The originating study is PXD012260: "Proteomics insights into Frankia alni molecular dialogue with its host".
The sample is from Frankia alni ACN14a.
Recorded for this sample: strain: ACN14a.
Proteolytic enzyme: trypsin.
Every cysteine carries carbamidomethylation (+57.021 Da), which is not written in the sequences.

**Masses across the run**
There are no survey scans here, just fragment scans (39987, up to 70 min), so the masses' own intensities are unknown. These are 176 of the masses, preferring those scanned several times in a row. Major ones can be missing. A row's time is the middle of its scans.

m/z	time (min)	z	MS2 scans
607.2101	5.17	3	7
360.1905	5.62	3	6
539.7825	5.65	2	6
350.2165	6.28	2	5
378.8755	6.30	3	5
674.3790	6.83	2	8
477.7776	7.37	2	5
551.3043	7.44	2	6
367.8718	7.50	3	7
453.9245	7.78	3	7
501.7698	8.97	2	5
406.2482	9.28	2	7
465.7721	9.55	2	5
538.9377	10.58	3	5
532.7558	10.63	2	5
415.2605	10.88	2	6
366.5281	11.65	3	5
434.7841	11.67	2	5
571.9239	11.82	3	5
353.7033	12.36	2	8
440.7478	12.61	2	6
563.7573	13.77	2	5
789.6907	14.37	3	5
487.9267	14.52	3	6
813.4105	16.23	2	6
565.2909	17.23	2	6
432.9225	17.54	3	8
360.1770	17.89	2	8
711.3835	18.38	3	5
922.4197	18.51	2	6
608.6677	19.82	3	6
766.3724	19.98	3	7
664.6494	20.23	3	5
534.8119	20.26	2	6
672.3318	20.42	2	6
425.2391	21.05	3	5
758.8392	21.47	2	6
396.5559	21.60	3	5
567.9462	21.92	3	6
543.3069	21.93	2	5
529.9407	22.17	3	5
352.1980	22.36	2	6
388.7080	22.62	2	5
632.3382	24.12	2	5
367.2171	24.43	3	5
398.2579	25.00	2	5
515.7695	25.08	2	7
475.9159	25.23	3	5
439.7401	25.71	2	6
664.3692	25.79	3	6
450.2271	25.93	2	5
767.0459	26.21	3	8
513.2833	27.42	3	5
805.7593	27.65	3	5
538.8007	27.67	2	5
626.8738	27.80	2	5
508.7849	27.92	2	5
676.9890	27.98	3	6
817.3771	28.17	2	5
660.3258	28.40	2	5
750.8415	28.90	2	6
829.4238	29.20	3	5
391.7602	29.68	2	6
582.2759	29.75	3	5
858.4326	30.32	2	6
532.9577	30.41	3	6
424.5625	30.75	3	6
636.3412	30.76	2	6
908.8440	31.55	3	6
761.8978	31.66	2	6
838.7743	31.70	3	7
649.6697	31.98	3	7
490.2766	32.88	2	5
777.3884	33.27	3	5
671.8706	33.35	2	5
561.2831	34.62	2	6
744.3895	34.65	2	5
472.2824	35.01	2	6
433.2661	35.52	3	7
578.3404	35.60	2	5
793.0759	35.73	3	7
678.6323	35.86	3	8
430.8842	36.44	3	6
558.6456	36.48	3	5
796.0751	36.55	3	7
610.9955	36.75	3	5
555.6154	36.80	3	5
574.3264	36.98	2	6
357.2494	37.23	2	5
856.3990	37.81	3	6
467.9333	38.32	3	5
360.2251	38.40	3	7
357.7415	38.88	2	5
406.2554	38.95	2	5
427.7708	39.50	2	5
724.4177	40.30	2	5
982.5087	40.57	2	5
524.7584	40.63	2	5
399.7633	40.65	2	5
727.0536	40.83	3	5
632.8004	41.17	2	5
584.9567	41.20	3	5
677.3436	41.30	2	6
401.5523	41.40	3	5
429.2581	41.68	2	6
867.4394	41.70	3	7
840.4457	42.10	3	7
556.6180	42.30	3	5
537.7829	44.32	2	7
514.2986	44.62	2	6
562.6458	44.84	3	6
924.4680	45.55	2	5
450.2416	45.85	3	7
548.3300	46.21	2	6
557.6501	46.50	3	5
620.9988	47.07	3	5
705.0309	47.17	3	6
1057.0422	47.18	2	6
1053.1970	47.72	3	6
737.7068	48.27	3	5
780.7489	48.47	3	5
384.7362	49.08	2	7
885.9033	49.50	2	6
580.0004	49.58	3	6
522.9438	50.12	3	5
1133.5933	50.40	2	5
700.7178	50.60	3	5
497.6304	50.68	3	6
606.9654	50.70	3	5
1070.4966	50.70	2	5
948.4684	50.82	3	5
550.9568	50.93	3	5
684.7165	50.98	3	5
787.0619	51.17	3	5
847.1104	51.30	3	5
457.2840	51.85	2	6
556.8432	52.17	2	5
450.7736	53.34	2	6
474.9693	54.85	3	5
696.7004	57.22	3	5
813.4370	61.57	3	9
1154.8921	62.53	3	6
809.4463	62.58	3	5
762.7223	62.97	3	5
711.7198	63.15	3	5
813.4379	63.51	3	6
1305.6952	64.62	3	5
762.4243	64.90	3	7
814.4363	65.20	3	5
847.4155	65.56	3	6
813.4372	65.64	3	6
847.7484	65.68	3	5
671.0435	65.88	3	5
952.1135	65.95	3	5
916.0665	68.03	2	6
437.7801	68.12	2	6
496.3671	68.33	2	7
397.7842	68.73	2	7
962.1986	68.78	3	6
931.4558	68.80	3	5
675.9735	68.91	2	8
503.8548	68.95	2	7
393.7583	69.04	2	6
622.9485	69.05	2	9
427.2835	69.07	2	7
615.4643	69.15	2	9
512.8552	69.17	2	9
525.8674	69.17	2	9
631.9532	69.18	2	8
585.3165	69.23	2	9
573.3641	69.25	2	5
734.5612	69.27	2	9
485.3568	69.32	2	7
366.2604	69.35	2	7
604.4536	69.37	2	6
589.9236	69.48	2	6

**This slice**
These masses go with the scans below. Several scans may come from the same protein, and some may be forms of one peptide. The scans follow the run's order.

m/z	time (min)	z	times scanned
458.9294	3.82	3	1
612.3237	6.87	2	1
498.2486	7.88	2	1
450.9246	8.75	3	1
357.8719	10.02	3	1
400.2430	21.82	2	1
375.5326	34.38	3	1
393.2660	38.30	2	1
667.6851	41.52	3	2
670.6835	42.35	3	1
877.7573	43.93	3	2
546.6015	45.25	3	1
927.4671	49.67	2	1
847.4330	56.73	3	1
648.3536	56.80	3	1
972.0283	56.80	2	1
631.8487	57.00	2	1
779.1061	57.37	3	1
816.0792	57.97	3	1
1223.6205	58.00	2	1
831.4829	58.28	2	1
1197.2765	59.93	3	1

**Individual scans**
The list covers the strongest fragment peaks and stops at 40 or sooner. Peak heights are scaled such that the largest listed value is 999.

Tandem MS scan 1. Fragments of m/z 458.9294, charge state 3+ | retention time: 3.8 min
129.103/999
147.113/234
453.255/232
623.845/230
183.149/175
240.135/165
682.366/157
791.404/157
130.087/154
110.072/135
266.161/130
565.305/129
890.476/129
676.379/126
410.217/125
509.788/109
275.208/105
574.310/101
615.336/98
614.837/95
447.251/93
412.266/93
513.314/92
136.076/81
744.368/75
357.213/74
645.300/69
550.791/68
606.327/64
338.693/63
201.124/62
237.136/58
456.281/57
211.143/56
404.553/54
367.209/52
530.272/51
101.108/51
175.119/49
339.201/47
Fragment assignments: nothing assigned
Peptide call: no reliable match

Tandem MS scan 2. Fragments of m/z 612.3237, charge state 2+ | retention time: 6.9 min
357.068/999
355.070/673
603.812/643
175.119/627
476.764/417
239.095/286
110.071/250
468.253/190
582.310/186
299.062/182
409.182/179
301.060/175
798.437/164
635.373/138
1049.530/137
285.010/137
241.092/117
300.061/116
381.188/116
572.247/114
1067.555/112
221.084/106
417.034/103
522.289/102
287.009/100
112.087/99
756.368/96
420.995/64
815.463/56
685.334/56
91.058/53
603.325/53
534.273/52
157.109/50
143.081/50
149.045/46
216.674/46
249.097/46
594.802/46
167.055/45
Fragment assignments:
| m/z | ion |
|---|---|
| 175.119 | y1 |
| 815.463 | y6 |
| 476.764 | y7++ |
| 143.081 | b2 |
| 409.182 | b4 |
| 572.247 | b5 |
| 685.334 | b6 |
| 756.368 | b7 |
| 1049.530 | b9 |
| 157.109 | y1-H2O |
| 522.289 | y4-NH3 |
| 635.373 | y5-NH3 |
| 798.437 | y6-NH3 |
| 468.253 | y7-NH3++ |
| 381.188 | a4 |
| 603.812 | prec-NH3++ |
| 110.071 | imm H |
| 112.087 | imm R-NH3 |
Peptide call: AAEHYLAHRR
Confidence in the match: 0.99
Also possible: n/a

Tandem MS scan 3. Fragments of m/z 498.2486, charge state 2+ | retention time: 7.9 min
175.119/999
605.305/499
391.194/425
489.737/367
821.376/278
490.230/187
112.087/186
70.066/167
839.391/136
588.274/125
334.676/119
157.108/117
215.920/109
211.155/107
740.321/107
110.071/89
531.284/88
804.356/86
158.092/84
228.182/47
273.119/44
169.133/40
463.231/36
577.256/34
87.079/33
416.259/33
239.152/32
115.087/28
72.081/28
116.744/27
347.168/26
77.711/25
Fragment assignments:
| m/z | ion |
|---|---|
| 175.119 | y1 |
| 391.194 | y3 |
| 577.256 | y5 |
| 740.321 | y6 |
| 839.391 | y7 |
| 605.305 | b5 |
| 821.376 | b7 |
| 157.108 | y1-H2O |
| 158.092 | y1-NH3 |
| 273.119 | y2-NH3 |
| 239.152 | b2-NH3 |
| 588.274 | b5-NH3 |
| 804.356 | b7-NH3 |
| 228.182 | a2 |
| 489.737 | prec-NH3++ |
| 72.081 | imm V |
| 112.087 | imm R-NH3 |
Peptide call: RVYADTDR
Confidence in the match: 0.99
Also possible: n/a

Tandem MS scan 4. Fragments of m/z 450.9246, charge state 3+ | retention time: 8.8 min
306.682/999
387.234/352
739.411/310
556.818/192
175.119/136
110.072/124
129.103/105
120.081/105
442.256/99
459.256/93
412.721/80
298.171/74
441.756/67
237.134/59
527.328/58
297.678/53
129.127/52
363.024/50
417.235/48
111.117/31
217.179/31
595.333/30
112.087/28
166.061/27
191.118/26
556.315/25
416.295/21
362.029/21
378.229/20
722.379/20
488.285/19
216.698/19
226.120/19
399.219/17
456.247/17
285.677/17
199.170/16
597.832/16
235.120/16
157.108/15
Fragment assignments:
| m/z | ion |
|---|---|
| 175.119 | y1 |
| 306.682 | y5++ |
| 412.721 | y7++ |
| 597.832 | y10++ |
| 527.328 | b4 |
| 739.411 | b6 |
| 157.108 | y1-H2O |
| 595.333 | y5-NH3 |
| 297.678 | y5-H2O++ |
| 298.171 | y5-NH3++ |
| 722.379 | b6-NH3 |
| 112.087 | imm R-NH3 |
Peptide call: RKLEPDPSRPR
Confidence in the match: 0.90
Also possible: n/a

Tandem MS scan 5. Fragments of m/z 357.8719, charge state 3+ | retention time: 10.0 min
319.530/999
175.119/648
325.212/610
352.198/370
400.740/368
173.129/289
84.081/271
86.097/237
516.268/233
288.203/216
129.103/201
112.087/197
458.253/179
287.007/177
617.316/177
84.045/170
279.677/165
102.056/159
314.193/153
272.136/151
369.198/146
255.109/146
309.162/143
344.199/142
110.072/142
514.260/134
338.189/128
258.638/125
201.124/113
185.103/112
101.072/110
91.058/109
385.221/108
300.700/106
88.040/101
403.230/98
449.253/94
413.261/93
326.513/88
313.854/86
Fragment assignments:
| m/z | ion |
|---|---|
| 175.119 | y1 |
| 279.677 | y4++ |
| 344.199 | y5++ |
| 400.740 | y6++ |
| 319.530 | y7+++ |
| 272.136 | b2 |
| 385.221 | b3 |
| 514.260 | b4 |
| 449.253 | b7++ |
| 314.193 | y2-NH3 |
| 413.261 | y3-NH3 |
| 255.109 | b2-NH3 |
| 88.040 | a1 |
| 352.198 | prec-NH3+++ |
| 84.045 | imm E-H2O |
| 86.097 | imm L/I |
| 101.072 | imm Q |
| 102.056 | imm E |
| 112.087 | imm R-NH3 |
Peptide call: DRLEQVRR
Confidence in the match: 0.99
Also possible: n/a

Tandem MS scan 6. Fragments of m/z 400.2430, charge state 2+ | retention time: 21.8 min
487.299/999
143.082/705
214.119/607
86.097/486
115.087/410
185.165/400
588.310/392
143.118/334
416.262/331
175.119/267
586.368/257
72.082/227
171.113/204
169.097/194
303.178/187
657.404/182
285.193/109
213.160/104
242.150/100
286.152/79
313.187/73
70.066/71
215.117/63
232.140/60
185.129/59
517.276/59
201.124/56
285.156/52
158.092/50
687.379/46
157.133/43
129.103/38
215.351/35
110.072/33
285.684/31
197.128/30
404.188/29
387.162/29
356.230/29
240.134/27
Fragment assignments:
| m/z | ion |
|---|---|
| 175.119 | y1 |
| 232.140 | y2 |
| 303.178 | y3 |
| 416.262 | y4 |
| 487.299 | y5 |
| 586.368 | y6 |
| 657.404 | y7 |
| 143.082 | b2 |
| 214.119 | b3 |
| 313.187 | b4 |
| 158.092 | y1-NH3 |
| 215.117 | y2-NH3 |
| 286.152 | y3-NH3 |
| 115.087 | a2 |
| 285.193 | a4 |
| 143.118 | internal AV-CO |
| 157.133 | internal AL-CO |
| 171.113 | internal AV |
| 185.129 | internal AL |
| 242.150 | internal AAV |
| 72.082 | imm V |
| 86.097 | imm L/I |
Peptide call: AAAVALAGR
Confidence in the match: 0.99
Also possible: n/a

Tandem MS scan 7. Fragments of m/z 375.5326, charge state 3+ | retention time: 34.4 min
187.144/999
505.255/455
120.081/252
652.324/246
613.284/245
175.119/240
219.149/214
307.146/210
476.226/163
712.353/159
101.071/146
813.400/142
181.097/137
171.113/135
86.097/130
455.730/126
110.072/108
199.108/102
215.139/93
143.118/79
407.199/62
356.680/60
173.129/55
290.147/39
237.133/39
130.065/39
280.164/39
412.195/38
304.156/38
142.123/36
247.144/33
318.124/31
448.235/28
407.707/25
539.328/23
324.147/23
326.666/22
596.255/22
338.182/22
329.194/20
Fragment assignments:
| m/z | ion |
|---|---|
| 175.119 | y1 |
| 290.147 | y2 |
| 476.226 | y3 |
| 613.284 | y4 |
| 307.146 | y4++ |
| 712.353 | y5 |
| 356.680 | y5++ |
| 813.400 | y6 |
| 455.730 | y7++ |
| 304.156 | y7+++ |
| 215.139 | b2 |
| 596.255 | y4-NH3 |
| 187.144 | a2 |
| 171.113 | internal PT-CO |
| 181.097 | internal PT-H2O |
| 199.108 | internal PT |
| 237.133 | internal VH |
| 324.147 | internal HW |
| 338.182 | internal TVH |
| 86.097 | imm L/I |
| 110.072 | imm H |
Peptide call: TLPTVHWDR
Confidence in the match: 0.99
Also possible: n/a

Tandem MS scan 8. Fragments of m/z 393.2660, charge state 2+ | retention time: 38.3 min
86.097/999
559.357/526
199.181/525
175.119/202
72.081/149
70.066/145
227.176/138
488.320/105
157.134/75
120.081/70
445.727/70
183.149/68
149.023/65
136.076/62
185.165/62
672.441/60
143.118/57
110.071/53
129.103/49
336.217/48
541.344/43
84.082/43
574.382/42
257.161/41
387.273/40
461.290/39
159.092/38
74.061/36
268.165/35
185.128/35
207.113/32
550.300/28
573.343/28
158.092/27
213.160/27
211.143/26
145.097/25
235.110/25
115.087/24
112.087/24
Fragment assignments:
| m/z | ion |
|---|---|
| 175.119 | y1 |
| 387.273 | y3 |
| 488.320 | y4 |
| 559.357 | y5 |
| 672.441 | y6 |
| 227.176 | b2 |
| 158.092 | y1-NH3 |
| 257.161 | y2-NH3 |
| 541.344 | y5-H2O |
| 199.181 | a2 |
| 157.134 | internal LA-CO |
| 185.128 | internal LA |
| 185.165 | internal LV-CO |
| 213.160 | internal LV |
| 72.081 | imm V |
| 74.061 | imm T |
| 86.097 | imm L/I |
| 112.087 | imm R-NH3 |
Peptide call: LLATLVR
Confidence in the match: 0.99
Also possible: n/a

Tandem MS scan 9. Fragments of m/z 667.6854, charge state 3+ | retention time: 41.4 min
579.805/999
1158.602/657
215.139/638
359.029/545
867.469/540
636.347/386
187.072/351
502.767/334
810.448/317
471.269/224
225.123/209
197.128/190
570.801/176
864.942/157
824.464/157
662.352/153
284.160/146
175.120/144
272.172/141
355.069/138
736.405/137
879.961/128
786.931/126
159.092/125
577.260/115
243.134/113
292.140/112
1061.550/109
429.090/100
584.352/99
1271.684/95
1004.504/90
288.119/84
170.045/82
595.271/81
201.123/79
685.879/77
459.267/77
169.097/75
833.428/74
Fragment assignments:
| m/z | ion |
|---|---|
| 175.120 | y1 |
| 471.269 | y5 |
| 584.352 | y6 |
| 810.448 | y8 |
| 867.469 | y9 |
| 502.767 | y10++ |
| 1061.550 | y11 |
| 1158.602 | y12 |
| 579.805 | y12++ |
| 1271.684 | y13 |
| 636.347 | y13++ |
| 685.879 | y14++ |
| 736.405 | y15++ |
| 786.931 | y16++ |
| 879.961 | y18++ |
| 243.134 | b2 |
| 570.801 | y12-H2O++ |
| 225.123 | b2-H2O |
| 215.139 | a2 |
| 169.097 | internal PA |
| 187.072 | internal GE |
| 201.123 | internal TV |
| 288.119 | internal GET |
| 292.140 | internal PGH |
Peptide call: ELGETTVLPGHGPELPAAGR
Confidence in the match: 0.99
Also possible: n/a

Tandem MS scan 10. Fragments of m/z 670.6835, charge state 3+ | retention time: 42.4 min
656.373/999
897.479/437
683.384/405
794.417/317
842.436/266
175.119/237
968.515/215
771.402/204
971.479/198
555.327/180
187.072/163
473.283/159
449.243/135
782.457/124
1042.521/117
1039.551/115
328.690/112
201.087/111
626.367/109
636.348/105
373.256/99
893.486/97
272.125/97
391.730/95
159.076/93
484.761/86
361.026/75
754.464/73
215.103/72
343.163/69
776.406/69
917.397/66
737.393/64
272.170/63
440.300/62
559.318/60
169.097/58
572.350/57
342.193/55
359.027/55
Fragment assignments:
| m/z | ion |
|---|---|
| 175.119 | y1 |
| 373.256 | y3 |
| 559.318 | y5 |
| 656.373 | y6 |
| 328.690 | y6++ |
| 771.402 | y7 |
| 842.436 | y8 |
| 971.479 | y9 |
| 1042.521 | y10 |
| 440.300 | b4 |
| 555.327 | b5 |
| 626.367 | b6 |
| 683.384 | b7 |
| 342.193 | b7++ |
| 782.457 | b8 |
| 391.730 | b8++ |
| 897.479 | b9 |
| 449.243 | b9++ |
| 968.515 | b10 |
| 484.761 | b10++ |
| 1039.551 | b11 |
| 169.097 | internal PA |
| 201.087 | internal AE |
| 215.103 | internal VD |
| 272.125 | internal GVD |
| 343.163 | internal VDAG |
Peptide call: RALVDAGVDAAEADPADVVR
Confidence in the match: 0.90
Also possible: n/a
Probably co-isolated: ADGTTDGLADAQVGTYGAVAR [z=3] - b2 187.072, y5 473.283, y6 636.348, y7 737.393, y8 794.417, y9 893.486

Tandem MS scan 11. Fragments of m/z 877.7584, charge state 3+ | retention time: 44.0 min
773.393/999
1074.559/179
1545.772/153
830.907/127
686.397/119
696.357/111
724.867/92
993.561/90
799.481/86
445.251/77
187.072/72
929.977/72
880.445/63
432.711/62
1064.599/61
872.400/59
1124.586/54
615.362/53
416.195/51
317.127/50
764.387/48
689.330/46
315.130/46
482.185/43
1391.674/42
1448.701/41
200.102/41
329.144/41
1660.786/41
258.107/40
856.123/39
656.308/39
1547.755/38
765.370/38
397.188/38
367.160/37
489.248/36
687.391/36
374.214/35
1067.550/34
Fragment assignments:
| m/z | ion |
|---|---|
| 374.214 | y4 |
| 445.251 | y5 |
| 615.362 | y7 |
| 686.397 | y8 |
| 799.481 | y9 |
| 993.561 | y11 |
| 1064.599 | y12 |
| 696.357 | y15++ |
| 1448.701 | y16 |
| 724.867 | y16++ |
| 1545.772 | y17 |
| 773.393 | y17++ |
| 1660.786 | y18 |
| 830.907 | y18++ |
| 880.445 | y19++ |
| 929.977 | y20++ |
| 200.102 | b3 |
| 329.144 | b4 |
| 872.400 | b9 |
| 764.387 | y17-H2O++ |
| 187.072 | internal GE |
| 258.107 | internal EQ |
| 315.130 | internal GEQ |
| 317.127 | internal GCV |
| 367.160 | internal DPGP |
| 416.195 | internal GCVV |
| 482.185 | internal PGPDD |
Peptide call: AAGEQGCVVVDPGPDDAGHLAAVAAAGR
Confidence in the match: 0.99
Also possible: n/a

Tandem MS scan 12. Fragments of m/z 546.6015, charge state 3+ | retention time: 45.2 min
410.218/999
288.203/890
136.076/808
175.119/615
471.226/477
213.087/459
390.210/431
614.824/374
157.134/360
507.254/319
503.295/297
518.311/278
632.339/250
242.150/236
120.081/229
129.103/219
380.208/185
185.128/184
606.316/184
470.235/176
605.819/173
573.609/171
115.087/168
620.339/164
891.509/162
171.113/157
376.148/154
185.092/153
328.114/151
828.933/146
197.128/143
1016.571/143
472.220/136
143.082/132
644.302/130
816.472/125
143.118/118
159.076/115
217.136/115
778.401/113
Fragment assignments: nothing assigned
Peptide call: no reliable match

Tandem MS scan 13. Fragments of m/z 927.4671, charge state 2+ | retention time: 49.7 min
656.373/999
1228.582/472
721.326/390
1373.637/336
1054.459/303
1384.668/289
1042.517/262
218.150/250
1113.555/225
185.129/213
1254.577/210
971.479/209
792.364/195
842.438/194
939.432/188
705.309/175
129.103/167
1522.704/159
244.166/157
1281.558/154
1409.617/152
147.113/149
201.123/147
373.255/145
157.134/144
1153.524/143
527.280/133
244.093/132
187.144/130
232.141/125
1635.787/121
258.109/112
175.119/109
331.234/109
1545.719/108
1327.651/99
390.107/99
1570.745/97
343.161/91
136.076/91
Against scan 10, this peptide measures about 156.11 Da lighter. Shared peaks include scan 10's y1, y3, y6, y8, y9 and y10. Moved by the same mass: scan 10's b7 to 527.280 (b6 here).
Fragment assignments:
| m/z | ion |
|---|---|
| 175.119 | y1 |
| 373.255 | y3 |
| 656.373 | y6 |
| 842.438 | y8 |
| 971.479 | y9 |
| 1042.517 | y10 |
| 1113.555 | y11 |
| 1228.582 | y12 |
| 1327.651 | y13 |
| 1384.668 | y14 |
| 1570.745 | y16 |
| 185.129 | b2 |
| 527.280 | b6 |
| 157.134 | a2 |
| 244.093 | internal DAG |
| 258.109 | internal DAA |
| 343.161 | internal VDAG |
Peptide call: ALVDAGVDAAEADPADVVR
Confidence in the match: 0.99
Also possible: n/a
Probably co-isolated: DIDQETVDFAPNYDGR [z=2] - y2 232.141, y6 721.326, y7 792.364, y8 939.432, y9 1054.459, y10 1153.524, y11 1254.577

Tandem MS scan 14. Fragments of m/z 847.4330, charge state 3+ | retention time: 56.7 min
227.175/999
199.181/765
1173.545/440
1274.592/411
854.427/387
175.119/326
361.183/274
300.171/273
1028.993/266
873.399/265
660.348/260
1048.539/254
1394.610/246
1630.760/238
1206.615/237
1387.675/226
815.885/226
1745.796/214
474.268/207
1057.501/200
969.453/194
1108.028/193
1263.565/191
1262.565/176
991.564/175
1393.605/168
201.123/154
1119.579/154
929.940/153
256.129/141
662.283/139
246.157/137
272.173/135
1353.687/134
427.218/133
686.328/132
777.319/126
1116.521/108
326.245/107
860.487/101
Fragment assignments:
| m/z | ion |
|---|---|
| 175.119 | y1 |
| 361.183 | y3 |
| 474.268 | y4 |
| 660.348 | y5 |
| 854.427 | y7 |
| 969.453 | y8 |
| 1116.521 | y9 |
| 1173.545 | y10 |
| 1274.592 | y11 |
| 1387.675 | y12 |
| 1630.760 | y15 |
| 815.885 | y15++ |
| 1745.796 | y16 |
| 873.399 | y16++ |
| 929.940 | y17++ |
| 1028.993 | y19++ |
| 1057.501 | y20++ |
| 1108.028 | y21++ |
| 227.175 | b2 |
| 326.245 | b3 |
| 199.181 | a2 |
| 201.123 | internal VT |
| 256.129 | internal TGP |
| 300.171 | internal WL |
| 427.218 | internal PTLD |
Peptide call: LLVTGPTLDGGELTGFDGHWLADR
Confidence in the match: 0.99
Also possible: n/a

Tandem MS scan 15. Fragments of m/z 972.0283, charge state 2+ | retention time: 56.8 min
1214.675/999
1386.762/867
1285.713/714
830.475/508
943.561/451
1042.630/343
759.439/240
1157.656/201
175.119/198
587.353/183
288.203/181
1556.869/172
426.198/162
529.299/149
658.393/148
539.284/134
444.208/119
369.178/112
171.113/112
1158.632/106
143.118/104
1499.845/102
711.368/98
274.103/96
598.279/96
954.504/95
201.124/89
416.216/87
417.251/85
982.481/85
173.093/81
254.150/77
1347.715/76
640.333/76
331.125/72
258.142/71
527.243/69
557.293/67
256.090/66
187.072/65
Fragment assignments:
| m/z | ion |
|---|---|
| 175.119 | y1 |
| 288.203 | y2 |
| 417.251 | y3 |
| 587.353 | y5 |
| 658.393 | y6 |
| 759.439 | y7 |
| 830.475 | y8 |
| 943.561 | y9 |
| 1042.630 | y10 |
| 1157.656 | y11 |
| 1214.675 | y12 |
| 1285.713 | y13 |
| 1386.762 | y14 |
| 1499.845 | y15 |
| 1556.869 | y16 |
| 171.113 | b2 |
| 258.142 | b3 |
| 444.208 | b5 |
| 557.293 | b6 |
| 369.178 | b4-H2O |
| 426.198 | b5-H2O |
| 539.284 | b6-H2O |
| 640.333 | b7-H2O |
| 711.368 | b8-H2O |
| 982.481 | b11-H2O |
| 143.118 | a2 |
| 416.216 | a5 |
| 529.299 | a6 |
| 173.093 | internal TA |
| 187.072 | internal EG |
| 274.103 | internal GSE |
| 331.125 | internal GSEG |
Peptide call: LGSEGLTAGDVIATAGIELR
Confidence in the match: 0.99
Also possible: n/a

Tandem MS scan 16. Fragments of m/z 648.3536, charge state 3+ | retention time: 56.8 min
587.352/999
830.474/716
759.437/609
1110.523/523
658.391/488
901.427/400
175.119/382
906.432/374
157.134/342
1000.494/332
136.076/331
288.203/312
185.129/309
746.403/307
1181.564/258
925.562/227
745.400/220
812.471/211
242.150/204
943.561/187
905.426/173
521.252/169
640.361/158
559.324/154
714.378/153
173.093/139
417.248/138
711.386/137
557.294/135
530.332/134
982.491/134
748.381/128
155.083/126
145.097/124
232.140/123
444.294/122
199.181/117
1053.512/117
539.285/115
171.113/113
Same neutral mass as scan 15, at another charge and at about the same time. Shared peaks include that scan's y1, y2, y3, y5, y6, y7, y8 and y9.
Fragment assignments:
| m/z | ion |
|---|---|
| 175.119 | y1 |
| 288.203 | y2 |
| 417.248 | y3 |
| 530.332 | y4 |
| 587.352 | y5 |
| 658.391 | y6 |
| 759.437 | y7 |
| 830.474 | y8 |
| 943.561 | y9 |
| 171.113 | b2 |
| 557.294 | b6 |
| 901.427 | b10 |
| 1000.494 | b11 |
| 812.471 | y8-H2O |
| 539.285 | b6-H2O |
| 982.491 | b11-H2O |
| 145.097 | internal TA-CO |
| 155.083 | internal TA-H2O |
| 157.134 | internal IA-CO |
| 173.093 | internal TA |
| 185.129 | internal IA |
| 242.150 | internal AGI |
Peptide call: LGSEGLTAGDVIATAGIELR
Confidence in the match: 0.99
Also possible: n/a

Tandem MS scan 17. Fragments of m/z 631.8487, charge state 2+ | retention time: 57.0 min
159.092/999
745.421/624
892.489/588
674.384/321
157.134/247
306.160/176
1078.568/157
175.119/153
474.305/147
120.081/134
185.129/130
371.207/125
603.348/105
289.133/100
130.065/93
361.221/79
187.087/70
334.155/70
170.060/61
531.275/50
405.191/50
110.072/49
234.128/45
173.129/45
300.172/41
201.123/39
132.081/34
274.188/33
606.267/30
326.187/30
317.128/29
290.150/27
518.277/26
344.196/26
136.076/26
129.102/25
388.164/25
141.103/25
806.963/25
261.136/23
Fragment assignments:
| m/z | ion |
|---|---|
| 175.119 | y1 |
| 274.188 | y2 |
| 361.221 | y3 |
| 474.305 | y4 |
| 603.348 | y5 |
| 674.384 | y6 |
| 745.421 | y7 |
| 892.489 | y8 |
| 1078.568 | y9 |
| 185.129 | b2 |
| 371.207 | b3 |
| 518.277 | b4 |
| 344.196 | y3-NH3 |
| 531.275 | y9-NH3++ |
| 157.134 | a2 |
| 173.129 | internal LS-CO |
| 201.123 | internal LS |
| 290.150 | internal FAA |
| 300.172 | internal LW |
| 306.160 | internal WF-CO |
| 334.155 | internal WF |
| 405.191 | internal WFA |
| 120.081 | imm F |
| 159.092 | imm W |
Peptide call: ALWFAAELSVR
Confidence in the match: 0.99
Also possible: n/a

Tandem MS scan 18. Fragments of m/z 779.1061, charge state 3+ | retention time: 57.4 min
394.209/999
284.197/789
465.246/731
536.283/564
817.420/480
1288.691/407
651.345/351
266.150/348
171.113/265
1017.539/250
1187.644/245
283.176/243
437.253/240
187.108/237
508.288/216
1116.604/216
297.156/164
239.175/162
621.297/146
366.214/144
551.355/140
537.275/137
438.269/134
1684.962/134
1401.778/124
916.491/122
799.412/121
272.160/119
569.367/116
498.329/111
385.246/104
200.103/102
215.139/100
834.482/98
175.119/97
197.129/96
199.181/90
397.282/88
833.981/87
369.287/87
Fragment assignments:
| m/z | ion |
|---|---|
| 187.108 | y2 |
| 651.345 | y7 |
| 171.113 | b2 |
| 284.197 | b3 |
| 397.282 | b4 |
| 498.329 | b5 |
| 569.367 | b6 |
| 1684.962 | b17 |
| 551.355 | b6-H2O |
| 833.981 | b17-H2O++ |
| 369.287 | a4 |
| 266.150 | internal PPA |
| 272.160 | internal TAV |
| 297.156 | internal PAQ |
| 385.246 | internal LTAV |
| 394.209 | internal PPAQ |
| 465.246 | internal PPAQA |
| 536.283 | internal PPAQAA |
| 621.297 | internal PHLDGT |
| 834.482 | b17-H2O++ isotope |
Peptide call: GLLLTAVTVPHLDGTPVPPAQAAP
Confidence in the match: 0.90
Also possible: n/a

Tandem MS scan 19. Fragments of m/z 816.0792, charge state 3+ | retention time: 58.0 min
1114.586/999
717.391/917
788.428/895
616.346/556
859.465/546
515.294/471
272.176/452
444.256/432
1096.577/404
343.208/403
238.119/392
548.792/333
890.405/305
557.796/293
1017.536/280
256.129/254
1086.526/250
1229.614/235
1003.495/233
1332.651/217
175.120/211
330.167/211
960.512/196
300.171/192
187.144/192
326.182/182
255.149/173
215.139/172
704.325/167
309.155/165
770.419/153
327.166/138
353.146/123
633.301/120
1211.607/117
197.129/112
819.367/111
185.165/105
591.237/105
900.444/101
Fragment assignments:
| m/z | ion |
|---|---|
| 175.120 | y1 |
| 343.208 | y3 |
| 444.256 | y4 |
| 515.294 | y5 |
| 616.346 | y6 |
| 717.391 | y7 |
| 788.428 | y8 |
| 859.465 | y9 |
| 960.512 | y10 |
| 1017.536 | y11 |
| 1114.586 | y12 |
| 557.796 | y12++ |
| 1229.614 | y13 |
| 300.171 | b2 |
| 633.301 | b5 |
| 819.367 | b7 |
| 890.405 | b8 |
| 1003.495 | b9 |
| 1332.651 | b12 |
| 326.182 | y3-NH3 |
| 770.419 | y8-H2O |
| 1096.577 | y12-H2O |
| 548.792 | y12-H2O++ |
| 1211.607 | y13-H2O |
| 1086.526 | b10-H2O |
| 272.176 | a2 |
| 187.144 | internal LT-CO |
| 197.129 | internal LT-H2O |
| 215.139 | internal LT |
| 238.119 | internal PGT-H2O |
| 256.129 | internal PGT |
| 327.166 | internal PGTA |
| 330.167 | internal TID |
Peptide call: WLGFEDAALTIDPGTAATTATPAR
Confidence in the match: 0.99
Also possible: n/a

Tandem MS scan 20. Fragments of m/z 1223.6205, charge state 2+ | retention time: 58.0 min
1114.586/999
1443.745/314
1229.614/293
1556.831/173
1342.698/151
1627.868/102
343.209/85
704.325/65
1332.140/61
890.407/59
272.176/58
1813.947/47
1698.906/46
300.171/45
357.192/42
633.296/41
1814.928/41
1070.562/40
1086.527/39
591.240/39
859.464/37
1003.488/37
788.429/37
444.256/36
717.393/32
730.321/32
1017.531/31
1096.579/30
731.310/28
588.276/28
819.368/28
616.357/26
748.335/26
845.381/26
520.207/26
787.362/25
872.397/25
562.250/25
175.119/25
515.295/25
Same neutral mass as scan 19, in a different charge state and at about the same time. Recurring here: scan 19's y4, y5, y7, y8, y9, y11, y12 and y13.
Fragment assignments:
| m/z | ion |
|---|---|
| 175.119 | y1 |
| 343.209 | y3 |
| 444.256 | y4 |
| 515.295 | y5 |
| 717.393 | y7 |
| 788.429 | y8 |
| 859.464 | y9 |
| 1017.531 | y11 |
| 1114.586 | y12 |
| 1229.614 | y13 |
| 1342.698 | y14 |
| 1443.745 | y15 |
| 1556.831 | y16 |
| 1627.868 | y17 |
| 1698.906 | y18 |
| 1813.947 | y19 |
| 300.171 | b2 |
| 357.192 | b3 |
| 748.335 | b6 |
| 819.368 | b7 |
| 890.407 | b8 |
| 1003.488 | b9 |
| 1096.579 | y12-H2O |
| 730.321 | b6-H2O |
| 872.397 | b8-H2O |
| 1086.527 | b10-H2O |
| 272.176 | a2 |
Peptide call: WLGFEDAALTIDPGTAATTATPAR
Confidence in the match: 0.99
Also possible: n/a

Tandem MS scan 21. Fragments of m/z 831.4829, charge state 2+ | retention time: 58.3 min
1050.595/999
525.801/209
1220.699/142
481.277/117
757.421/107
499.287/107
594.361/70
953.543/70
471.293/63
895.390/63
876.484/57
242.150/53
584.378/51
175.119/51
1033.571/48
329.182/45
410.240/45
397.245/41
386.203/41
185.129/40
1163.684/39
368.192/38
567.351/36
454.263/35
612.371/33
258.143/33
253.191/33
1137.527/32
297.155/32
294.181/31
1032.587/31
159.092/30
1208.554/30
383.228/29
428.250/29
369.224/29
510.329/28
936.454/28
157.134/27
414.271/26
Fragment assignments:
| m/z | ion |
|---|---|
| 175.119 | y1 |
| 757.421 | y7 |
| 953.543 | y9 |
| 1050.595 | y10 |
| 525.801 | y10++ |
| 1163.684 | y11 |
| 1220.699 | y12 |
| 185.129 | b2 |
| 329.182 | b4 |
| 499.287 | b6 |
| 612.371 | b7 |
| 1032.587 | y10-H2O |
| 1033.571 | y10-NH3 |
| 481.277 | b6-H2O |
| 594.361 | b7-H2O |
| 157.134 | a2 |
| 471.293 | a6 |
| 584.378 | a7 |
| 258.143 | internal LSG |
| 294.181 | internal PPV |
Peptide call: ALSGLGLPPVPILSGDR
Confidence in the match: 0.99
Also possible: n/a

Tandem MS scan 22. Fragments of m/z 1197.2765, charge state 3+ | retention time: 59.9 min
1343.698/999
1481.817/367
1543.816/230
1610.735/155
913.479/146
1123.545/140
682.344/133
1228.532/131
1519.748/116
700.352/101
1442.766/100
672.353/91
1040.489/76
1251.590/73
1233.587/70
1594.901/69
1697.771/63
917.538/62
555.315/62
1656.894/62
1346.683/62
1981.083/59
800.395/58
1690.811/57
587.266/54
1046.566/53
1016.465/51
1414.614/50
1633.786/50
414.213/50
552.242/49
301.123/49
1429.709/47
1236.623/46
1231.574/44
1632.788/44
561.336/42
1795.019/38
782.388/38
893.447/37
Fragment assignments:
| m/z | ion |
|---|---|
| 561.336 | y5 |
| 1046.566 | y9 |
| 1343.698 | y12 |
| 672.353 | y12++ |
| 1442.766 | y13 |
| 1543.816 | y14 |
| 1656.894 | y15 |
| 700.352 | b7 |
| 1040.489 | b10 |
| 1251.590 | b12 |
| 1632.788 | b16 |
| 682.344 | b7-H2O |
| 1233.587 | b12-H2O |
| 552.242 | internal PNEPN |
| 1633.786 | b16 isotope |
Peptide call: TIGIDAEPNEPNPQGVTAQITVPAEEGWLATLTR at M+1
Confidence in the match: 0.80
Also possible: other (0.20)

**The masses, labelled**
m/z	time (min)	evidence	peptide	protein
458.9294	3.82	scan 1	unassigned	-
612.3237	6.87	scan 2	AAEHYLAHRR	Hydrolase (Q0RBK7)
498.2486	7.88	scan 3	RVYADTDR	Hydrolase (Q0RBK7)
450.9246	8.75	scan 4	RKLEPDPSRPR	kdpE
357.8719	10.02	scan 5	DRLEQVRR	Hydrolase (Q0RBK7)
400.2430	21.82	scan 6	AAAVALAGR	Phosphopantetheinyl transferase PptA (Q0RNC8)
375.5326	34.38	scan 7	TLPTVHWDR	Phosphopantetheinyl transferase PptA (Q0RNC8)
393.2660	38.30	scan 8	LLATLVR	kdpE
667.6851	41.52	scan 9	ELGETTVLPGHGPELPAAGR	Hydrolase (Q0RBK7)
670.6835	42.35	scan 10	RALVDAGVDAAEADPADVVR	Hydrolase (Q0RBK7)
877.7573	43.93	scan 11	AAGEQGCVVVDPGPDDAGHLAAVAAAGR	Hydrolase (Q0RBK7)
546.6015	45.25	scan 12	unassigned	-
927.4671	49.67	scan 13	ALVDAGVDAAEADPADVVR	Hydrolase (Q0RBK7)
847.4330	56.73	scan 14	LLVTGPTLDGGELTGFDGHWLADR	Phosphopantetheinyl transferase PptA (Q0RNC8)
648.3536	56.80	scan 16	LGSEGLTAGDVIATAGIELR	Hydrolase (Q0RBK7)
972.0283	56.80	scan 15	LGSEGLTAGDVIATAGIELR	Hydrolase (Q0RBK7)
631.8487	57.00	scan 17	ALWFAAELSVR	Hydrolase (Q0RBK7)
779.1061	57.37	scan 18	GLLLTAVTVPHLDGTPVPPAQAAP	Phosphopantetheinyl transferase PptA (Q0RNC8)
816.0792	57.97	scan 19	WLGFEDAALTIDPGTAATTATPAR	Phosphopantetheinyl transferase PptA (Q0RNC8)
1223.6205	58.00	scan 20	WLGFEDAALTIDPGTAATTATPAR	Phosphopantetheinyl transferase PptA (Q0RNC8)
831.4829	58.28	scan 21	ALSGLGLPPVPILSGDR	Phosphopantetheinyl transferase PptA (Q0RNC8)
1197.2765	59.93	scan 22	TIGIDAEPNEPNPQGVTAQITVPAEEGWLATLTR at M+1 (uncertain)	Phosphopantetheinyl transferase PptA (Q0RNC8), if the peptide is right

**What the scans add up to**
- Scans 2, 3, 5, 9, 10, 11, 13, 15, 16 and 17: 9 peptides of Hydrolase (FRAAL6554, Q0RBK7). These scans cover residues 34-61, 98-117 and 192-267 of its 280 residues.
- Scans 4 and 8: 2 peptides of Response regulator in two-component regulatory system with KdpD, regulation of potassium translocation (OmpR family) (kdpE, Q0RF19). These scans cover residues 193-199 and 235-245 of its 259 residues.
- Scans 6, 7, 14, 18, 19, 20 and 21: 6 peptides of Phosphopantetheinyl transferase PptA (FRAAL2312, Q0RNC8). These scans cover residues 53-69, 90-98, 135-143, 163-186 and 193-240 of its 240 residues. Scan 22 may belong here too.